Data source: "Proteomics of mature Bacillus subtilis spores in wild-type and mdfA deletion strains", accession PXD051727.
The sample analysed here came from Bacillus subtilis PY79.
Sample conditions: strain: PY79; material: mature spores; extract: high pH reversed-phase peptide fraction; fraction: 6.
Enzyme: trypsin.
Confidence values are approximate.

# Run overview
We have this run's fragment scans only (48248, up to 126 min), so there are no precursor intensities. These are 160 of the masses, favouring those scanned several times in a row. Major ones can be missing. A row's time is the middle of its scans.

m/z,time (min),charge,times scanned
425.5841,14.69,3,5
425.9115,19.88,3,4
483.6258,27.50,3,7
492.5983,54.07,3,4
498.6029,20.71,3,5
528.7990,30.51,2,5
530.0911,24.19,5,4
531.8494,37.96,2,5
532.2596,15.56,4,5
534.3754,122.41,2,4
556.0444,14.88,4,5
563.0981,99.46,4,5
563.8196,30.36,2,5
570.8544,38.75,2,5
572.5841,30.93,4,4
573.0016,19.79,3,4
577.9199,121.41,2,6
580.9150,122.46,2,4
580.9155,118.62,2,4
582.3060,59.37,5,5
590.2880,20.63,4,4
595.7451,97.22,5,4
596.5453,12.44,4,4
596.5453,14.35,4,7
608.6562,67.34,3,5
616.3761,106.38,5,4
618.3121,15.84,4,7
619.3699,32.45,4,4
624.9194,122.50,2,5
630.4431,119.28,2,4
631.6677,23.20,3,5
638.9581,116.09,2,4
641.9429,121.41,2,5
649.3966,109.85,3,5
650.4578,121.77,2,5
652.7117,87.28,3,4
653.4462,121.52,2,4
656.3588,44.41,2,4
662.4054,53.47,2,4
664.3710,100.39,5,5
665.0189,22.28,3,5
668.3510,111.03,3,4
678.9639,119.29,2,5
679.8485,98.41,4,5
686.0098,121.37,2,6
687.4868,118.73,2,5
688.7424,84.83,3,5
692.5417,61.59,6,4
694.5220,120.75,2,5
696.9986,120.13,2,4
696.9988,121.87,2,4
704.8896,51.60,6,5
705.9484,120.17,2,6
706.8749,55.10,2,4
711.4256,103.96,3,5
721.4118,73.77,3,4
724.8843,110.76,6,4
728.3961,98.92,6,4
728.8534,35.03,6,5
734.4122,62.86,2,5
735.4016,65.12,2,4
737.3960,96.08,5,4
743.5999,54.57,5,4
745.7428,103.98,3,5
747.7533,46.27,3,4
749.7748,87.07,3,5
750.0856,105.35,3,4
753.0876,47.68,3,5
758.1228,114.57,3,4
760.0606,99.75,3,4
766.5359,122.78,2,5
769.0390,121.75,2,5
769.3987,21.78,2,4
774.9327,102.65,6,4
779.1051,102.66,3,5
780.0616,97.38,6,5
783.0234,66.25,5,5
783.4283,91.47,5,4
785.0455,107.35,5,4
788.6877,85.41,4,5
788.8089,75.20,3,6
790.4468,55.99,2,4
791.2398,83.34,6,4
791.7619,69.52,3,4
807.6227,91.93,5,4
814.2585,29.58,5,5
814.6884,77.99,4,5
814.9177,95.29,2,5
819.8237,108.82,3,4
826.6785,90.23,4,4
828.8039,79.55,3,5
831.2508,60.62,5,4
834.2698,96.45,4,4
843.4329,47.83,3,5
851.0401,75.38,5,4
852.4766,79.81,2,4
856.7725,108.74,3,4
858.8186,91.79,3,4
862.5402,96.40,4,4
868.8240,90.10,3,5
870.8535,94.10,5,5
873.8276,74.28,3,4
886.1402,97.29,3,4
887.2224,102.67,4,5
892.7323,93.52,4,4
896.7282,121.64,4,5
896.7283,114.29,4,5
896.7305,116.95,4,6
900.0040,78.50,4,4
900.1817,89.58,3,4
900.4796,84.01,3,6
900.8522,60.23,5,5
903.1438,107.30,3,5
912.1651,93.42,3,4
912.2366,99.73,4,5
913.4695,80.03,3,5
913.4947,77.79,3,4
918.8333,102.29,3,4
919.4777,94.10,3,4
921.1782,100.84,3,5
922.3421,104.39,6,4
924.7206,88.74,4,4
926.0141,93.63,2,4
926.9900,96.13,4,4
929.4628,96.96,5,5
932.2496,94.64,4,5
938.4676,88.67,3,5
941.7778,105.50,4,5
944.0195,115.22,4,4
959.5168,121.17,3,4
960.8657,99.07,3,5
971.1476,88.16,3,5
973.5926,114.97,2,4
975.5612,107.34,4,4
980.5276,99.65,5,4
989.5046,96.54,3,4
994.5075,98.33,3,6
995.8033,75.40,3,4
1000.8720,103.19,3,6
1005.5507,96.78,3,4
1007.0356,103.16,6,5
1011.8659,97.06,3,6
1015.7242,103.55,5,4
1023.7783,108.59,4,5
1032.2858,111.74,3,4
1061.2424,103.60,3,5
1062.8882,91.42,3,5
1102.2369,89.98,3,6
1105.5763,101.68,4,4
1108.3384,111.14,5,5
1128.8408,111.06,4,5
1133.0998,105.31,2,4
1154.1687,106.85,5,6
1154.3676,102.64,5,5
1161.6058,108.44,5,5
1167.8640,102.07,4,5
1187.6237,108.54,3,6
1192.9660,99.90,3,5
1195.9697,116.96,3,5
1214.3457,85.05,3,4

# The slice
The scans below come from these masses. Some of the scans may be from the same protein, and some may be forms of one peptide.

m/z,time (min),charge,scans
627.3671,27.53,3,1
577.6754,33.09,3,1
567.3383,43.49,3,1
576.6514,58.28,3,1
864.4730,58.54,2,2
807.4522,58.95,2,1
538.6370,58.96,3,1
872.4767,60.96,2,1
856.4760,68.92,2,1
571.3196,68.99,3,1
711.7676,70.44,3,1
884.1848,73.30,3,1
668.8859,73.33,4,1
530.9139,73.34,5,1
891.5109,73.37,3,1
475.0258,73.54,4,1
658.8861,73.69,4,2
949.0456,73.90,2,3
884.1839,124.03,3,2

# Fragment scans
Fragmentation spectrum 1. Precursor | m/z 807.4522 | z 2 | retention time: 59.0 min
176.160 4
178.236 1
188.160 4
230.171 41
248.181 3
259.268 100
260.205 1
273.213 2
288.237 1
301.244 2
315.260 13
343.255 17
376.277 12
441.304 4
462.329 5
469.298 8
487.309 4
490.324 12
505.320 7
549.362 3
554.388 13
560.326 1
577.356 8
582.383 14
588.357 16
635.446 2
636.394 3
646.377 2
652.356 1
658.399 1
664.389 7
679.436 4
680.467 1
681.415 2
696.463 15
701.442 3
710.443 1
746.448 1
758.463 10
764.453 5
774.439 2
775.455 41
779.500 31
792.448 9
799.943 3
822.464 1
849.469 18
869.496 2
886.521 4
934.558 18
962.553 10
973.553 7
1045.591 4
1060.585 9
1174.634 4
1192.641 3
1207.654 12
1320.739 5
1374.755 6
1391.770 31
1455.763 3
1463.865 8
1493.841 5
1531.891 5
Rank 1: [+229.1629]-LFSSQGIM[+15.9949]EK[+229.1629]
ID confidence: 0.99
Runners-up: none found
From: Small ribosomal subunit protein bS16 (rpsP, P21474)
Peak assignments: 376.277 (y1) | 505.320 (y2) | 652.356 (y3) | 822.464 (y5) | 343.255 (b1) | 490.324 (b2) | 577.356 (b3) | 664.389 (b4) | 792.448 (b5) | 849.469 (b6) | 962.553 (b7) | 487.309 (y2-H2O) | 588.357 (y3-CH4SO) | 701.442 (y4-CH4SO) | 758.463 (y5-CH4SO) | 886.521 (y6-CH4SO) | 973.553 (y7-CH4SO) | 1060.585 (y8-CH4SO) | 1207.654 (y9-CH4SO) | 646.377 (b4-H2O) | 774.439 (b5-H2O) | 1045.591 (b8-CH4SO) | 1174.634 (b9-CH4SO) | 315.260 (a1) | 462.329 (a2) | 549.362 (a3) | 636.394 (a4) | 764.453 (a5) | 934.558 (a7) | 775.455 (p-CH4SO 2+) | 230.171 (tag ion)

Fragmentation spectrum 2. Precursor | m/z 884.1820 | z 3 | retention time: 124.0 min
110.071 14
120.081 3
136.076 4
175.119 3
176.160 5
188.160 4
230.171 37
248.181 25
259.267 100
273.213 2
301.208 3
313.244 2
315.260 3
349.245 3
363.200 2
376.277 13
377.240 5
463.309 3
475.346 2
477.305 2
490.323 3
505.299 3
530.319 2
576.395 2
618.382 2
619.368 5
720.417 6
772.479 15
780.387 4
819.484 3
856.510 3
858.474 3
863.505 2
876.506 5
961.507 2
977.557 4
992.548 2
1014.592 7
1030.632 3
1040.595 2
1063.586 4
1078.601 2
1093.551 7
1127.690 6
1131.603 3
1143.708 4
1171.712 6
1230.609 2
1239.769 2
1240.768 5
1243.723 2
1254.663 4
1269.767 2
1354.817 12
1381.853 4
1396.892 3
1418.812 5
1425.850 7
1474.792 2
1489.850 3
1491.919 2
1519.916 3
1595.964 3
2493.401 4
Rank 1: [+229.1629]-FIETVGTYNPVAK[+229.1629]PAEVK[+229.1629]
ID confidence: 0.99
Runners-up: none found
From: Small ribosomal subunit protein bS16 (rpsP, P21474)
Peak assignments: 376.277 (y1) | 475.346 (y2) | 772.479 (y5) | 1396.892 (y9) | 377.240 (b1) | 490.323 (b2) | 619.368 (b3) | 720.417 (b4) | 819.484 (b5) | 876.506 (b6) | 977.557 (b7) | 1254.663 (b9) | 349.245 (a1) | 120.081 (Imm-F) | 136.076 (Imm-Y) | 230.171 (tag ion)

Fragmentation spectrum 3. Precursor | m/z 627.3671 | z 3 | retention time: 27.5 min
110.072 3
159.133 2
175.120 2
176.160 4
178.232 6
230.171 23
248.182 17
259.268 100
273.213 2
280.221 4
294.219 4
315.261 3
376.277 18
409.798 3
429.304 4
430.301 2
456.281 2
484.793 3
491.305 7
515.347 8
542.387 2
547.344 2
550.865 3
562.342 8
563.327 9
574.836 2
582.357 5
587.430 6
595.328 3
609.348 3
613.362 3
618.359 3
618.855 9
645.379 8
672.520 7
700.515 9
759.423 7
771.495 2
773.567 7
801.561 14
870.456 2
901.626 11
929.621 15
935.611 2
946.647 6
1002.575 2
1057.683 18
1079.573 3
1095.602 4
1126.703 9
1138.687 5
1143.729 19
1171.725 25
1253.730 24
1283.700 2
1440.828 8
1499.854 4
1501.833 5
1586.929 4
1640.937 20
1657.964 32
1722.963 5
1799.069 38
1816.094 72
Rank 1: [+229.1629]-K[+229.1629]LTQQNM[+15.9949]ADK[+229.1629]
ID confidence: 0.99
Runners-up: none found
From: Uncharacterized HTH-type transcriptional regulator YqaE (yqaE, P45902)
Peak assignments: 376.277 (y1) | 491.305 (y2) | 562.342 (y3) | 587.430 (b1) | 294.219 (b1 2+) | 700.515 (b2) | 801.561 (b3) | 929.621 (b4) | 1057.683 (b5) | 1171.725 (b6) | 645.379 (y4-CH4SO) | 759.423 (y5-CH4SO) | 1440.828 (b9-CH4SO) | 672.520 (a2) | 773.567 (a3) | 901.626 (a4) | 1143.729 (a6) | 230.171 (tag ion)

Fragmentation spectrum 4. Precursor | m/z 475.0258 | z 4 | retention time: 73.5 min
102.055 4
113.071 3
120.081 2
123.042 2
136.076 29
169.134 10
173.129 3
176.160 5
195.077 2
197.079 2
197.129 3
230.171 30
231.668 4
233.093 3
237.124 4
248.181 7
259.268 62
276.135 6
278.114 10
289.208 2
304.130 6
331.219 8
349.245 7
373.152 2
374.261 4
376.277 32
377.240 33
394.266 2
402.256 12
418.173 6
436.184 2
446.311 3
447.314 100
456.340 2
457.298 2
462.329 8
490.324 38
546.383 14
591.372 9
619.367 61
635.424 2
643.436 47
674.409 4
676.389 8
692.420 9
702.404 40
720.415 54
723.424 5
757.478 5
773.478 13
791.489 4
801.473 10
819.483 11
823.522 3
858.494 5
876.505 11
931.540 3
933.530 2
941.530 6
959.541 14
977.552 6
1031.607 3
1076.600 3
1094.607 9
Against scan 2, the neutral mass is about 753.45 Da lighter. Shared peaks include scan 2's b1, b2, b3, b4, b5, b6, b7 and y1. Shifted by that mass: scan 2's y9 to 643.436 (y4 here).
Rank 1: [+229.1629]-FIETVGTYNPVAK[+229.1629]
ID confidence: 0.99
Runners-up: none found
From: Small ribosomal subunit protein bS16 (rpsP, P21474)
Peak assignments: 376.277 (y1) | 447.314 (y2) | 546.383 (y3) | 643.436 (y4) | 757.478 (y5) | 377.240 (b1) | 490.324 (b2) | 619.367 (b3) | 720.415 (b4) | 819.483 (b5) | 876.505 (b6) | 977.552 (b7) | 702.404 (b4-H2O) | 801.473 (b5-H2O) | 858.494 (b6-H2O) | 959.541 (b7-H2O) | 349.245 (a1) | 462.329 (a2) | 591.372 (a3) | 692.420 (a4) | 791.489 (a5) | 169.134 (int PV-CO) | 197.129 (int PV) | 278.114 (int YN) | 436.184 (int GTYN) | 102.055 (Imm-E) | 120.081 (Imm-F) | 136.076 (Imm-Y) | 230.171 (tag ion)

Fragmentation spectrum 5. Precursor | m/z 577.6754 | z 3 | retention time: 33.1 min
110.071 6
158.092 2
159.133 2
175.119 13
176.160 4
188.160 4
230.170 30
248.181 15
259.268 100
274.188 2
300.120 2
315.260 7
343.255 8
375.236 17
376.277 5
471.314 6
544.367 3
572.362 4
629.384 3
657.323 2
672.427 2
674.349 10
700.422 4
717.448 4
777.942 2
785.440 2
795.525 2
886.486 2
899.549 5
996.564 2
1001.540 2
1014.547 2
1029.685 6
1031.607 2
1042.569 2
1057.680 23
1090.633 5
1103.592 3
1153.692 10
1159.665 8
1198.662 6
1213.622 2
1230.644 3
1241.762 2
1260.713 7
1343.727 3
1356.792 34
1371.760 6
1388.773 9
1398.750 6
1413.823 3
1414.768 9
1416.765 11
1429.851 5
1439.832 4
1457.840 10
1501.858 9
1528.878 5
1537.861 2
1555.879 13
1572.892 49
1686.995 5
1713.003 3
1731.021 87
Rank 1: [+229.1629]-LQTGAK[+229.1629]PSDTVR
ID confidence: 0.99
Runners-up: none found
From: Small ribosomal subunit protein bS16 (rpsP, P21474)
Peak assignments: 175.119 (y1) | 274.188 (y2) | 375.236 (y3) | 674.349 (y6) | 1031.607 (y7) | 1159.665 (y9) | 1260.713 (y10) | 1388.773 (y11) | 343.255 (b1) | 471.314 (b2) | 572.362 (b3) | 629.384 (b4) | 700.422 (b5) | 1057.680 (b6) | 1241.762 (b8) | 1356.792 (b9) | 1457.840 (b10) | 158.092 (y1-NH3) | 657.323 (y6-NH3) | 1439.832 (b10-H2O) | 315.260 (a1) | 544.367 (a3) | 672.427 (a5) | 1029.685 (a6) | 1429.851 (a10) | 1731.021 (p) | 300.120 (int PSD) | 230.170 (tag ion)

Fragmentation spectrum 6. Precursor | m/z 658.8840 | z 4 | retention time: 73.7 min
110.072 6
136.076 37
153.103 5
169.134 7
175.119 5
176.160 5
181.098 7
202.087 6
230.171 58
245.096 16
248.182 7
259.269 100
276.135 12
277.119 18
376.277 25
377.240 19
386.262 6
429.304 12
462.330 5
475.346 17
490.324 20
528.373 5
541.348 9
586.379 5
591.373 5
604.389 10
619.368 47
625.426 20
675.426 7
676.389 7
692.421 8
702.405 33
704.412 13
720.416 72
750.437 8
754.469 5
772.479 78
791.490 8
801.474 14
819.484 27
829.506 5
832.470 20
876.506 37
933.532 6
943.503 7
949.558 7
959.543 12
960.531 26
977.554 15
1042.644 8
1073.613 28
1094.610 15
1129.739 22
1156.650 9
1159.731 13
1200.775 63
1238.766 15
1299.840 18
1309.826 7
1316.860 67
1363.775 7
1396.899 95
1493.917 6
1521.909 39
Rank 1: [+229.1629]-FIETVGT[-18.0106]YNPVAK[+229.1629]PAEVK[+229.1629]
ID confidence: 0.35
Runners-up: none found
From: Small ribosomal subunit protein bS16 (rpsP, P21474), if the peptide is right
Peak assignments: 376.277 (y1) | 475.346 (y2) | 604.389 (y3) | 675.426 (y4) | 772.479 (y5) | 1129.739 (y6) | 1200.775 (y7) | 1299.840 (y8) | 1396.899 (y9) | 377.240 (b1) | 490.324 (b2) | 619.368 (b3) | 720.416 (b4) | 819.484 (b5) | 876.506 (b6) | 959.543 (b7) | 586.379 (y3-H2O) | 754.469 (y5-H2O) | 1493.917 (y10-NH3) | 702.405 (b4-H2O) | 801.474 (b5-H2O) | 462.330 (a2) | 591.373 (a3) | 692.421 (a4) | 791.490 (a5) | 429.304 (int AK[+229.1629]) | 528.373 (int VAK[+229.1629]) | 625.426 (int PVAK[+229.1629]) | 136.076 (Imm-Y) | 230.171 (tag ion)

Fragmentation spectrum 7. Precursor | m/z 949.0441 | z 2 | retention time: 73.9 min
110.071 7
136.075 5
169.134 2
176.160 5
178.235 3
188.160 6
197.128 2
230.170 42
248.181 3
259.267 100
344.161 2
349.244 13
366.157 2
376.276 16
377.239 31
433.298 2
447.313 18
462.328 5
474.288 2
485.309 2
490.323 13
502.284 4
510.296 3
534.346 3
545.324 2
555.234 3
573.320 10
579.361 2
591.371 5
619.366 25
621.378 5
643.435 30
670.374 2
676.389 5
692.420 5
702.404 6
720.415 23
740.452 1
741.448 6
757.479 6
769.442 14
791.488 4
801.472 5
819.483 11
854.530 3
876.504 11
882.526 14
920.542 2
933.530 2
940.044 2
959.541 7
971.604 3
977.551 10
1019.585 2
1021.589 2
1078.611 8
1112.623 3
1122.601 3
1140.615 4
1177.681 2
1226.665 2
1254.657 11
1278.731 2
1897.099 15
The same neutral mass as scan 4, in a different charge state and at about the same time. The peaks in common include scan 4's b4, b5, b6, b7, y1, y2, y4 and y5.
Rank 1: [+229.1629]-FIETVGTYNPVAK[+229.1629]
ID confidence: 0.99
Runners-up: none found
From: Small ribosomal subunit protein bS16 (rpsP, P21474)
Peak assignments: 376.276 (y1) | 447.313 (y2) | 643.435 (y4) | 757.479 (y5) | 920.542 (y6) | 1021.589 (y7) | 1078.611 (y8) | 1177.681 (y9) | 1278.731 (y10) | 377.239 (b1) | 490.323 (b2) | 619.366 (b3) | 720.415 (b4) | 819.483 (b5) | 876.504 (b6) | 977.551 (b7) | 1140.615 (b8) | 1254.657 (b9) | 740.452 (y5-NH3) | 702.404 (b4-H2O) | 801.472 (b5-H2O) | 959.541 (b7-H2O) | 1122.601 (b8-H2O) | 349.244 (a1) | 462.328 (a2) | 591.371 (a3) | 692.420 (a4) | 791.488 (a5) | 1112.623 (a8) | 1226.665 (a9) | 940.044 (p-H2O 2+) | 169.134 (int PV-CO) | 197.128 (int PV) | 136.075 (Imm-Y) | 230.170 (tag ion)

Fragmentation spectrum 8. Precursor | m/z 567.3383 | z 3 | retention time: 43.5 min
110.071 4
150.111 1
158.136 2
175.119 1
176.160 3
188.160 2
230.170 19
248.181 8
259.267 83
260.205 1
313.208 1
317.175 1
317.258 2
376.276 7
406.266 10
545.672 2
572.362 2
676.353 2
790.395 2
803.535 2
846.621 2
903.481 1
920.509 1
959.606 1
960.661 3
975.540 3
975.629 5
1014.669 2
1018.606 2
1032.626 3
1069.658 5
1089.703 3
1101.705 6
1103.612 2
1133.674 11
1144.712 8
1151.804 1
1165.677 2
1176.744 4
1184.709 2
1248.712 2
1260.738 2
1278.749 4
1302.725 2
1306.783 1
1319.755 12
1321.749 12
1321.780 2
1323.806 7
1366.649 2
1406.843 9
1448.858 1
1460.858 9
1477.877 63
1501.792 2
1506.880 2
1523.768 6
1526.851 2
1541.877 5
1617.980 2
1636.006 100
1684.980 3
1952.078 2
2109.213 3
Rank 1: [+229.1629]-M[+15.9949]FSENLK[+229.1629]K[+229.1629]
ID confidence: 0.90
Runners-up: none found
From: Uncharacterized HTH-type transcriptional regulator YqaE (yqaE, P45902)
Peak assignments: 376.276 (y1) | 846.621 (y3) | 960.661 (y4) | 1089.703 (y5) | 1176.744 (y6) | 1323.806 (y7) | 1306.783 (y7-NH3) | 676.353 (b4-CH4SO) | 790.395 (b5-CH4SO) | 903.481 (b6-CH4SO) | 1260.738 (b7-CH4SO) | 230.170 (tag ion)

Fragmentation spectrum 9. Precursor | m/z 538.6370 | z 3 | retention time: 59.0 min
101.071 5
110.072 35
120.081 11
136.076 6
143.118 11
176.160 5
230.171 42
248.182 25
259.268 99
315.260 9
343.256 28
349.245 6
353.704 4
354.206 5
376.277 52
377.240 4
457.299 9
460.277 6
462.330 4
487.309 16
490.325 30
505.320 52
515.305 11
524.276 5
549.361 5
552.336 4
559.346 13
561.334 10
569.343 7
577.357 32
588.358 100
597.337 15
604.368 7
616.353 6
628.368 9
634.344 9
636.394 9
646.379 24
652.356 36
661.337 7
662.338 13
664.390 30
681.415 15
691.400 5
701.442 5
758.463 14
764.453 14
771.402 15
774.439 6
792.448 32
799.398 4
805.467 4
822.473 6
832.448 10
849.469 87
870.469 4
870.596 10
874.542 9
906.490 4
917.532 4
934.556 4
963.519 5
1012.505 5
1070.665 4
Same neutral mass as scan 1, in a different charge state and at about the same time. Shared peaks include that scan's b2, b3, b4, b5, b6, y1, y2 and y3.
Rank 1: [+229.1629]-LFSSQGIM[+15.9949]EK[+229.1629]
ID confidence: 0.99
Runners-up: none found
From: Small ribosomal subunit protein bS16 (rpsP, P21474)
Peak assignments: 376.277 (y1) | 505.320 (y2) | 652.356 (y3) | 343.256 (b1) | 490.325 (b2) | 577.357 (b3) | 664.390 (b4) | 792.448 (b5) | 849.469 (b6) | 487.309 (y2-H2O) | 588.358 (y3-CH4SO) | 634.344 (y3-H2O) | 701.442 (y4-CH4SO) | 758.463 (y5-CH4SO) | 559.346 (b3-H2O) | 646.379 (b4-H2O) | 774.439 (b5-H2O) | 832.448 (b6-NH3) | 315.260 (a1) | 462.330 (a2) | 549.361 (a3) | 636.394 (a4) | 764.453 (a5) | 101.071 (Imm-Q) | 120.081 (Imm-F) | 230.171 (tag ion)

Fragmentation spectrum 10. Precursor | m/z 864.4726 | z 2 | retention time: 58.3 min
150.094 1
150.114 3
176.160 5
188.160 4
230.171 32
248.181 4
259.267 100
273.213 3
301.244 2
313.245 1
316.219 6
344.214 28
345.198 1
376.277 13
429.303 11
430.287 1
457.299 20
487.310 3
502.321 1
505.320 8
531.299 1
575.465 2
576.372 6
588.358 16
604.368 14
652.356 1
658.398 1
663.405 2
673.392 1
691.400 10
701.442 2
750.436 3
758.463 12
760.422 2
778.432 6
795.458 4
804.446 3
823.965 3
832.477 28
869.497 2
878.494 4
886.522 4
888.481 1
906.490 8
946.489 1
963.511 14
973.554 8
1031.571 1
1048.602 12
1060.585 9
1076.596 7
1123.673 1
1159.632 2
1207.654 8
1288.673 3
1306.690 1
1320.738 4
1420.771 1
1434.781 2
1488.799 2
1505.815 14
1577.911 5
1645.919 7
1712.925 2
Against scan 1, the neutral mass is about 114.04 Da heavier. Shared peaks include that scan's y1, y2 and y3. Shifted by that mass: that scan's b1 to 457.299 (b2 here), b2 to 604.368 (b3 here), b3 to 691.400 (b4 here), b4 to 778.432 (b5 here), b5 to 906.490 (b6 here).
Rank 1: [+229.1629]-NLFSSQGIM[+15.9949]EK[+229.1629]
ID confidence: 0.99
Runners-up: none found
From: Small ribosomal subunit protein bS16 (rpsP, P21474)
Peak assignments: 376.277 (y1) | 505.320 (y2) | 652.356 (y3) | 344.214 (b1) | 457.299 (b2) | 604.368 (b3) | 691.400 (b4) | 778.432 (b5) | 906.490 (b6) | 963.511 (b7) | 1076.596 (b8) | 487.310 (y2-H2O) | 588.358 (y3-CH4SO) | 701.442 (y4-CH4SO) | 758.463 (y5-CH4SO) | 804.446 (y5-H2O) | 886.522 (y6-CH4SO) | 973.554 (y7-CH4SO) | 1060.585 (y8-CH4SO) | 1207.654 (y9-CH4SO) | 1320.738 (y10-CH4SO) | 673.392 (b4-H2O) | 760.422 (b5-H2O) | 888.481 (b6-H2O) | 946.489 (b7-NH3) | 1159.632 (b9-CH4SO) | 1288.673 (b10-CH4SO) | 316.219 (a1) | 429.303 (a2) | 576.372 (a3) | 663.405 (a4) | 750.436 (a5) | 878.494 (a6) | 1048.602 (a8) | 832.477 (p-CH4SO 2+) | 230.171 (tag ion)

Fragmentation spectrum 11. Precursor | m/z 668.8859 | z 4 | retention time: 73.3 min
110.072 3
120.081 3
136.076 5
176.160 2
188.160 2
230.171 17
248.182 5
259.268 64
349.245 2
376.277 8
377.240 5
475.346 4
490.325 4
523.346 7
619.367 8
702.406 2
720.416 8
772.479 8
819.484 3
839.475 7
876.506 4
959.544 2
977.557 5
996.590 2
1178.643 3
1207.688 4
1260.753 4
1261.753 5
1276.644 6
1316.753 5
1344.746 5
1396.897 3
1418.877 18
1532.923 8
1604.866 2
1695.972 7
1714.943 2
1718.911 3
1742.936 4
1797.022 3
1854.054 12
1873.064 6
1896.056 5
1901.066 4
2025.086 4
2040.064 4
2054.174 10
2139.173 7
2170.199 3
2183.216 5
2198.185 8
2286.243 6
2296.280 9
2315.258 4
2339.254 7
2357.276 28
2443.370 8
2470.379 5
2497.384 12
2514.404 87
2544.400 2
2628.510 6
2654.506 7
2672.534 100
Rank 1: none found

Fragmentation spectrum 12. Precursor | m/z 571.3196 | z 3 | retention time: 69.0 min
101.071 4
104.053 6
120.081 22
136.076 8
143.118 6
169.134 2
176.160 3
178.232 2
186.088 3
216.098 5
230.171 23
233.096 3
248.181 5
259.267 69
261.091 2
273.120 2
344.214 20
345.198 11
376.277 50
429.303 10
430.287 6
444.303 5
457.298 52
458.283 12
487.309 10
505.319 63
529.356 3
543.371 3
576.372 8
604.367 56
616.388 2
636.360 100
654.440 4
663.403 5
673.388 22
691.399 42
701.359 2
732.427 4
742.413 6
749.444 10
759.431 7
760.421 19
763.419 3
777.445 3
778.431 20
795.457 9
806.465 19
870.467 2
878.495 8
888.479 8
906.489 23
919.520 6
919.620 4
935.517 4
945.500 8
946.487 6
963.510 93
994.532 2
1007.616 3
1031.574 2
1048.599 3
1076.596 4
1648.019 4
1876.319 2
Compared with scan 10, the neutral mass is about 15.99 Da lighter. Recurring here: that scan's b3, b4, b5, b6, b7, b8, y1 and y2. Moved by the same mass: scan 10's y3 to 636.360.
Rank 1: [+229.1629]-NLFSSQGIMEK[+229.1629]
ID confidence: 0.99
Runners-up: none found
From: Small ribosomal subunit protein bS16 (rpsP, P21474)
Peak assignments: 376.277 (y1) | 505.319 (y2) | 636.360 (y3) | 749.444 (y4) | 806.465 (y5) | 344.214 (b1) | 457.298 (b2) | 604.367 (b3) | 691.399 (b4) | 778.431 (b5) | 906.489 (b6) | 963.510 (b7) | 1076.596 (b8) | 487.309 (y2-H2O) | 673.388 (b4-H2O) | 760.421 (b5-H2O) | 888.479 (b6-H2O) | 945.500 (b7-H2O) | 946.487 (b7-NH3) | 429.303 (a2) | 576.372 (a3) | 663.403 (a4) | 878.495 (a6) | 935.517 (a7) | 1048.599 (a8) | 186.088 (int QG) | 216.098 (int SQ) | 233.096 (int ME-CO) | 261.091 (int ME) | 273.120 (int SQG) | 101.071 (Imm-Q) | 104.053 (Imm-M) | 120.081 (Imm-F) | 230.171 (tag ion)

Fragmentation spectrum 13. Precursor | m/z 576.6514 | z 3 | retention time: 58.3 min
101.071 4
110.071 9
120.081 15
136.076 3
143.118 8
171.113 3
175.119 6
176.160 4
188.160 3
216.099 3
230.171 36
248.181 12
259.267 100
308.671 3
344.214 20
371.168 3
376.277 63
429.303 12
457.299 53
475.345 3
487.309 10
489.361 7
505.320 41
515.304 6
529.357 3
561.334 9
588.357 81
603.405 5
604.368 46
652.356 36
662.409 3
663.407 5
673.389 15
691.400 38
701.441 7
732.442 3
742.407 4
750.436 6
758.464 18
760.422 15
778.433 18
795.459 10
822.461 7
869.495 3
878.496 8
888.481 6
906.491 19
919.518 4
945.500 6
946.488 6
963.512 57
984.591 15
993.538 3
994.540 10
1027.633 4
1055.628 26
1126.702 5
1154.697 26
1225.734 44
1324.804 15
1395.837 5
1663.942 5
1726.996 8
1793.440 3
The same neutral mass as scan 10, in a different charge state and at about the same time. Shared peaks include scan 10's b3, b4, b5, b6, b7, y1, y2 and y3.
Rank 1: [+229.1629]-NLFSSQGIM[+15.9949]EK[+229.1629]
ID confidence: 0.99
Runners-up: none found
From: Small ribosomal subunit protein bS16 (rpsP, P21474)
Peak assignments: 376.277 (y1) | 505.320 (y2) | 652.356 (y3) | 822.461 (y5) | 344.214 (b1) | 457.299 (b2) | 604.368 (b3) | 691.400 (b4) | 778.433 (b5) | 906.491 (b6) | 963.512 (b7) | 487.309 (y2-H2O) | 588.357 (y3-CH4SO) | 701.441 (y4-CH4SO) | 758.464 (y5-CH4SO) | 673.389 (b4-H2O) | 760.422 (b5-H2O) | 888.481 (b6-H2O) | 945.500 (b7-H2O) | 946.488 (b7-NH3) | 429.303 (a2) | 663.407 (a4) | 750.436 (a5) | 878.496 (a6) | 143.118 (int GI-CO) | 171.113 (int GI) | 216.099 (int SQ) | 101.071 (Imm-Q) | 120.081 (Imm-F) | 230.171 (tag ion)

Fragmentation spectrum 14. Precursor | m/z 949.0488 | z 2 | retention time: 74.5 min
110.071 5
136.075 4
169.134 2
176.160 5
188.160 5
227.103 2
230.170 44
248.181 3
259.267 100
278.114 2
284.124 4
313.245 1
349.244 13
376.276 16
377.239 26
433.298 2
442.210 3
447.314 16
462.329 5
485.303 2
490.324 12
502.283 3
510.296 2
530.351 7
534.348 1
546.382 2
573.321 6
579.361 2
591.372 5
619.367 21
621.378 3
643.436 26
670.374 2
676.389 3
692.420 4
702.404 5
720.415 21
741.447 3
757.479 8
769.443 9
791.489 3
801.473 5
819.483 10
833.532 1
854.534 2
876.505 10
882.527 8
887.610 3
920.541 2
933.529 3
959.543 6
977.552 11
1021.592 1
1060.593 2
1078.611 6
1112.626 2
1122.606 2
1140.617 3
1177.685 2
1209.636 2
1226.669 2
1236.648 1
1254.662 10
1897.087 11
The same neutral mass as scan 4, at another charge. Shared peaks include that scan's b5, b6, b7, y1, y2, y3, y4 and y5.
Rank 1: [+229.1629]-FIETVGTYNPVAK[+229.1629]
ID confidence: 0.99
Runners-up: none found
From: Small ribosomal subunit protein bS16 (rpsP, P21474)
Peak assignments: 376.276 (y1) | 447.314 (y2) | 546.382 (y3) | 643.436 (y4) | 757.479 (y5) | 920.541 (y6) | 1021.592 (y7) | 1078.611 (y8) | 1177.685 (y9) | 377.239 (b1) | 490.324 (b2) | 619.367 (b3) | 720.415 (b4) | 819.483 (b5) | 876.505 (b6) | 977.552 (b7) | 1140.617 (b8) | 1254.662 (b9) | 1060.593 (y8-H2O) | 702.404 (b4-H2O) | 801.473 (b5-H2O) | 959.543 (b7-H2O) | 1122.606 (b8-H2O) | 1236.648 (b9-H2O) | 349.244 (a1) | 462.329 (a2) | 591.372 (a3) | 692.420 (a4) | 791.489 (a5) | 1112.626 (a8) | 1226.669 (a9) | 1897.087 (p) | 278.114 (int YN) | 136.075 (Imm-Y) | 230.170 (tag ion)

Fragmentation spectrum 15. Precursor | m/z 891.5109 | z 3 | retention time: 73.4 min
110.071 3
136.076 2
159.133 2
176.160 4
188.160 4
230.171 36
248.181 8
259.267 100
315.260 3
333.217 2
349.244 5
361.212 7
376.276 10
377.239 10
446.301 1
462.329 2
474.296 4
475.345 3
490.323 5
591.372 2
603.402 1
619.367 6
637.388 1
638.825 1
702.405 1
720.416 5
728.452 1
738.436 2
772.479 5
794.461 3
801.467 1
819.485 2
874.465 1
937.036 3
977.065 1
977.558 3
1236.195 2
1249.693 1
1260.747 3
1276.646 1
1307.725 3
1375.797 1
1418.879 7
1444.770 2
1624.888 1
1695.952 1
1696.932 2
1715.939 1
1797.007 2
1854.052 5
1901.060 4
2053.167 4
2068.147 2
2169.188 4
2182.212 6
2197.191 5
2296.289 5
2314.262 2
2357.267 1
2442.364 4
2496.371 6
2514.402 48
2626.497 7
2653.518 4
Against scan 2, the neutral mass is about 21.99 Da heavier. Recurring here: that scan's b1, b2, b3, b4, b5, b7, y1 and y2. Shifted by that mass: scan 2's y5 to 794.461, y9 to 1418.879.
Rank 1: [+229.1629]-FIETVGTYNPVAK[+229.1629]PAEVK[+229.1629] plus a sodium ion in place of a proton (+21.982 Da), site not determined
ID confidence: 0.90
Runners-up: none found
From: Small ribosomal subunit protein bS16 (rpsP, P21474)
Peak assignments: 376.276 (y1) | 475.345 (y2) | 794.461 (y5) | 1418.879 (y9) | 1854.052 (y13) | 977.065 (y14 2+) | 2296.289 (y17) | 377.239 (b1) | 490.323 (b2) | 619.367 (b3) | 720.416 (b4) | 819.485 (b5) | 977.558 (b7) | 702.405 (b4-H2O) | 801.467 (b5-H2O) | 349.244 (a1) | 462.329 (a2) | 591.372 (a3) | 136.076 (Imm-Y) | 230.171 (tag ion)

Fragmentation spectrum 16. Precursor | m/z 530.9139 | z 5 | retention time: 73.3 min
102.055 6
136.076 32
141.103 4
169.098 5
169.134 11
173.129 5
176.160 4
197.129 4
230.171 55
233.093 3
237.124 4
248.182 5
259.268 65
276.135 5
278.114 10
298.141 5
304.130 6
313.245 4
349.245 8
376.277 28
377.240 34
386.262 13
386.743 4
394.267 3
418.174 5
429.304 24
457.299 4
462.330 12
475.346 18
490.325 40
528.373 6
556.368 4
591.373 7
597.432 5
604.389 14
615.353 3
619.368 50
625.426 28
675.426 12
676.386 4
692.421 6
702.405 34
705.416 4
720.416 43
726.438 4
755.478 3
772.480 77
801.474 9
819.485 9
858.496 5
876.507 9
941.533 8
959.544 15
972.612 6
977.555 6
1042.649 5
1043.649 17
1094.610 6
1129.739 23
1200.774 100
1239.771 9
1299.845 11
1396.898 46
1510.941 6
Same neutral mass as scan 2, at another charge, but 51 min earlier. Recurring here: scan 2's b4, b5, b6, b7, y1, y2, y5 and y9.
Rank 1: [+229.1629]-FIETVGTYNPVAK[+229.1629]PAEVK[+229.1629]
ID confidence: 0.99
Runners-up: none found
From: Small ribosomal subunit protein bS16 (rpsP, P21474)
Peak assignments: 376.277 (y1) | 475.346 (y2) | 604.389 (y3) | 675.426 (y4) | 772.480 (y5) | 386.743 (y5 2+) | 1129.739 (y6) | 1200.774 (y7) | 1299.845 (y8) | 1396.898 (y9) | 1510.941 (y10) | 377.240 (b1) | 490.325 (b2) | 619.368 (b3) | 720.416 (b4) | 819.485 (b5) | 876.507 (b6) | 977.555 (b7) | 556.368 (y6-H2O 2+) | 702.405 (b4-H2O) | 801.474 (b5-H2O) | 858.496 (b6-H2O) | 959.544 (b7-H2O) | 349.245 (a1) | 462.330 (a2) | 591.373 (a3) | 692.421 (a4) | 141.103 (int PA-CO) | 169.098 (int PA) | 169.134 (int PV-CO) | 197.129 (int PV) | 278.114 (int YN) | 298.141 (int PAE) | 429.304 (int AK[+229.1629]) | 528.373 (int VAK[+229.1629]) | 625.426 (int PVAK[+229.1629]) | 102.055 (Imm-E) | 136.076 (Imm-Y) | 230.171 (tag ion)

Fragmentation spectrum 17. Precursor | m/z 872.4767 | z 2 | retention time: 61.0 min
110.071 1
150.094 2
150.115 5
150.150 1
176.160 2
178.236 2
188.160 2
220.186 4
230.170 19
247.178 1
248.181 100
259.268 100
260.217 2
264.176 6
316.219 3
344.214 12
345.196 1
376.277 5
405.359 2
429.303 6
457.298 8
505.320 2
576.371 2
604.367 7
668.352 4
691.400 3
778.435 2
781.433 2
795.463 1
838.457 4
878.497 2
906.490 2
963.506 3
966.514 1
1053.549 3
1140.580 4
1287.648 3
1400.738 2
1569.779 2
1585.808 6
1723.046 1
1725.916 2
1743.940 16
Relative to scan 12, the neutral mass is about 32.00 Da heavier. Shared peaks include scan 12's b2, b3, b4, b5, b6, b7, y1 and y2. Moved by the same mass: scan 12's y3 to 668.352, y4 to 781.433, y5 to 838.457.
Rank 1: [+229.1629]-NLFSSQGIM[+31.9898]EK[+229.1629]
ID confidence: 0.90
Runners-up: none found
From: Small ribosomal subunit protein bS16 (rpsP, P21474)
Peak assignments: 376.277 (y1) | 505.320 (y2) | 668.352 (y3) | 781.433 (y4) | 838.457 (y5) | 966.514 (y6) | 1053.549 (y7) | 1140.580 (y8) | 1287.648 (y9) | 1400.738 (y10) | 344.214 (b1) | 457.298 (b2) | 604.367 (b3) | 691.400 (b4) | 778.435 (b5) | 906.490 (b6) | 963.506 (b7) | 316.219 (a1) | 429.303 (a2) | 576.371 (a3) | 878.497 (a6) | 1743.940 (p) | 230.170 (tag ion)

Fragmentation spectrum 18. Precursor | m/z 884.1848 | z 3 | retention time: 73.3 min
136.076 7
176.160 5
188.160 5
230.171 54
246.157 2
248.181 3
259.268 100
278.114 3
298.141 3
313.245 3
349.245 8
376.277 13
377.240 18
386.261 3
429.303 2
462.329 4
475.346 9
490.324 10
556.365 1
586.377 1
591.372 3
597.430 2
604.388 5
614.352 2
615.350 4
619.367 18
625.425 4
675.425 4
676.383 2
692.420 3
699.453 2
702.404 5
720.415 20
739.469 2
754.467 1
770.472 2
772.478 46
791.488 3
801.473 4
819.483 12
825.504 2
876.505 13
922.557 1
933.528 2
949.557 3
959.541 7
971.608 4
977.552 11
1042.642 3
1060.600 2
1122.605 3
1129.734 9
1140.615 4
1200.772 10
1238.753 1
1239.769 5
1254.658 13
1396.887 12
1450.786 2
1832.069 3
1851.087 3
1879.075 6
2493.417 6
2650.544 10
The same neutral mass as scan 16, at another charge and at about the same time. The peaks in common include that scan's y1, y2, y3, y4, y5, y6, y7 and y9.
Rank 1: [+229.1629]-FIETVGTYNPVAK[+229.1629]PAEVK[+229.1629]
ID confidence: 0.99
Runners-up: none found
From: Small ribosomal subunit protein bS16 (rpsP, P21474)
Peak assignments: 376.277 (y1) | 475.346 (y2) | 604.388 (y3) | 675.425 (y4) | 772.478 (y5) | 1129.734 (y6) | 1200.772 (y7) | 1396.887 (y9) | 1832.069 (y13) | 377.240 (b1) | 490.324 (b2) | 619.367 (b3) | 720.415 (b4) | 819.483 (b5) | 876.505 (b6) | 977.552 (b7) | 1140.615 (b8) | 1254.658 (b9) | 1450.786 (b11) | 1879.075 (b13) | 586.377 (y3-H2O) | 754.467 (y5-H2O) | 556.365 (y6-H2O 2+) | 702.404 (b4-H2O) | 801.473 (b5-H2O) | 959.541 (b7-H2O) | 1122.605 (b8-H2O) | 349.245 (a1) | 462.329 (a2) | 591.372 (a3) | 692.420 (a4) | 791.488 (a5) | 949.557 (a7) | 1851.087 (a13) | 2650.544 (p) | 278.114 (int YN) | 298.141 (int PAE) | 429.303 (int AK[+229.1629]) | 625.425 (int PVAK[+229.1629]) | 136.076 (Imm-Y) | 230.171 (tag ion)

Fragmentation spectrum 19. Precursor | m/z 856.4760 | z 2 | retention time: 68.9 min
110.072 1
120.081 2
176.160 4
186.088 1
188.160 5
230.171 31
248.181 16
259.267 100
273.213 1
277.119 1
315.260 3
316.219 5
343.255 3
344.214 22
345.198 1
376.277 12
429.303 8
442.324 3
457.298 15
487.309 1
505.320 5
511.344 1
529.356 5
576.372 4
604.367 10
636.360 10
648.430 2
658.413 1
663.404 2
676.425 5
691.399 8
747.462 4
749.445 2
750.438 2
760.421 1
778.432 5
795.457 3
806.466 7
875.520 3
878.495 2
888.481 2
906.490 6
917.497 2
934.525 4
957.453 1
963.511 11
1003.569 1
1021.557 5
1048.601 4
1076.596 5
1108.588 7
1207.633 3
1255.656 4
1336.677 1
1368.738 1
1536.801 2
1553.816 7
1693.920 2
Same neutral mass as scan 12, in a different charge state and at about the same time. Shared peaks include scan 12's b6, b7, b8, y1, y2, y3, y4 and y5.
Rank 1: [+229.1629]-NLFSSQGIMEK[+229.1629]
ID confidence: 0.99
Runners-up: none found
From: Small ribosomal subunit protein bS16 (rpsP, P21474)
Peak assignments: 376.277 (y1) | 505.320 (y2) | 636.360 (y3) | 749.445 (y4) | 806.466 (y5) | 934.525 (y6) | 1021.557 (y7) | 1108.588 (y8) | 1255.656 (y9) | 1368.738 (y10) | 344.214 (b1) | 457.298 (b2) | 604.367 (b3) | 691.399 (b4) | 778.432 (b5) | 906.490 (b6) | 963.511 (b7) | 1076.596 (b8) | 1207.633 (b9) | 1336.677 (b10) | 487.309 (y2-H2O) | 917.497 (y6-NH3) | 760.421 (b5-H2O) | 888.481 (b6-H2O) | 316.219 (a1) | 429.303 (a2) | 576.372 (a3) | 663.404 (a4) | 750.438 (a5) | 878.495 (a6) | 1048.601 (a8) | 186.088 (int QG) | 120.081 (Imm-F) | 230.171 (tag ion)

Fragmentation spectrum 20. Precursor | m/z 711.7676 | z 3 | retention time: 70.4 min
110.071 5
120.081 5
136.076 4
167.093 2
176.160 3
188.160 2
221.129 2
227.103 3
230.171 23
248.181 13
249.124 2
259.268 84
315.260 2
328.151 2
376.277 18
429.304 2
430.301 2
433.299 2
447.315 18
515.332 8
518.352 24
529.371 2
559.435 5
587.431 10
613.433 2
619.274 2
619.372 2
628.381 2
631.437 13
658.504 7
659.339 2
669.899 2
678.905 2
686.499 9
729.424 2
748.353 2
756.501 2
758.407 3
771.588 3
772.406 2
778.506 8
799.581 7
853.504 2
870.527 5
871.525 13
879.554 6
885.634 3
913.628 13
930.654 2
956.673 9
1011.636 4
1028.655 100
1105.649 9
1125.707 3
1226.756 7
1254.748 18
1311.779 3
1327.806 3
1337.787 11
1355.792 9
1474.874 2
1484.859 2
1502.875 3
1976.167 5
Rank 1: [+229.1629]-K[+229.1629]VLNDPETFLAAK[+229.1629]
ID confidence: 0.99
Runners-up: none found
From: Uncharacterized HTH-type transcriptional regulator YqaE (yqaE, P45902)
Peak assignments: 376.277 (y1) | 447.315 (y2) | 518.352 (y3) | 631.437 (y4) | 778.506 (y5) | 879.554 (y6) | 1105.649 (y8) | 587.431 (b1) | 686.499 (b2) | 799.581 (b3) | 913.628 (b4) | 1028.655 (b5) | 1125.707 (b6) | 1254.748 (b7) | 1355.792 (b8) | 1502.875 (b9) | 429.304 (y2-H2O) | 1011.636 (b5-NH3) | 619.372 (b7-NH3 2+) | 1337.787 (b8-H2O) | 1484.859 (b9-H2O) | 559.435 (a1) | 658.504 (a2) | 771.588 (a3) | 885.634 (a4) | 1226.756 (a7) | 1327.806 (a8) | 1474.874 (a9) | 221.129 (int TF-CO) | 227.103 (int PE) | 249.124 (int TF) | 328.151 (int PET) | 659.339 (int PETFLA) | 120.081 (Imm-F) | 230.171 (tag ion)

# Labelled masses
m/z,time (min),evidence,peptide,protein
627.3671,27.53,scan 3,[+229.1629]-K[+229.1629]LTQQNM[+15.9949]ADK[+229.1629],yqaE
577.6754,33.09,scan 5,[+229.1629]-LQTGAK[+229.1629]PSDTVR,rpsP
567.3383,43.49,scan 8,[+229.1629]-M[+15.9949]FSENLK[+229.1629]K[+229.1629],yqaE
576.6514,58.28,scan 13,[+229.1629]-NLFSSQGIM[+15.9949]EK[+229.1629],rpsP
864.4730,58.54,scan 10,[+229.1629]-NLFSSQGIM[+15.9949]EK[+229.1629],rpsP
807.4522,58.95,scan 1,[+229.1629]-LFSSQGIM[+15.9949]EK[+229.1629],rpsP
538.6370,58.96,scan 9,[+229.1629]-LFSSQGIM[+15.9949]EK[+229.1629],rpsP
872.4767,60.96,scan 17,[+229.1629]-NLFSSQGIM[+31.9898]EK[+229.1629],rpsP
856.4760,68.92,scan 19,[+229.1629]-NLFSSQGIMEK[+229.1629],rpsP
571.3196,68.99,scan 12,[+229.1629]-NLFSSQGIMEK[+229.1629],rpsP
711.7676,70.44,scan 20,[+229.1629]-K[+229.1629]VLNDPETFLAAK[+229.1629],yqaE
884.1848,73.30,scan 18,[+229.1629]-FIETVGTYNPVAK[+229.1629]PAEVK[+229.1629],rpsP
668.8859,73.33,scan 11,unlabelled,-
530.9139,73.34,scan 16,[+229.1629]-FIETVGTYNPVAK[+229.1629]PAEVK[+229.1629],rpsP
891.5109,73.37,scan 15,[+229.1629]-FIETVGTYNPVAK[+229.1629]PAEVK[+229.1629] with a sodium ion in place of a proton (+21.982 Da); the site is not settled,rpsP
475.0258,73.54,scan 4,[+229.1629]-FIETVGTYNPVAK[+229.1629],rpsP
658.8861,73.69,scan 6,[+229.1629]-FIETVGT[-18.0106]YNPVAK[+229.1629]PAEVK[+229.1629] (only a guess),"rpsP, if the peptide is right"
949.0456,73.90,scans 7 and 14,[+229.1629]-FIETVGTYNPVAK[+229.1629],rpsP
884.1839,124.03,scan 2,[+229.1629]-FIETVGTYNPVAK[+229.1629]PAEVK[+229.1629],rpsP

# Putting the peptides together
- Scans 1, 2, 4, 5, 7, 9, 10, 12, 13, 14, 15, 16, 17, 18 and 19: 5 peptides of Small ribosomal subunit protein bS16 (rpsP, P21474). These scans cover residues 33-50 and 60-82 of its 90 residues. Scan 6 may belong here too.
- Scans 3, 8 and 20: 3 peptides of Uncharacterized HTH-type transcriptional regulator YqaE (yqaE, P45902). These scans cover residues 1-8, 14-23 and 76-88 of its 116 residues.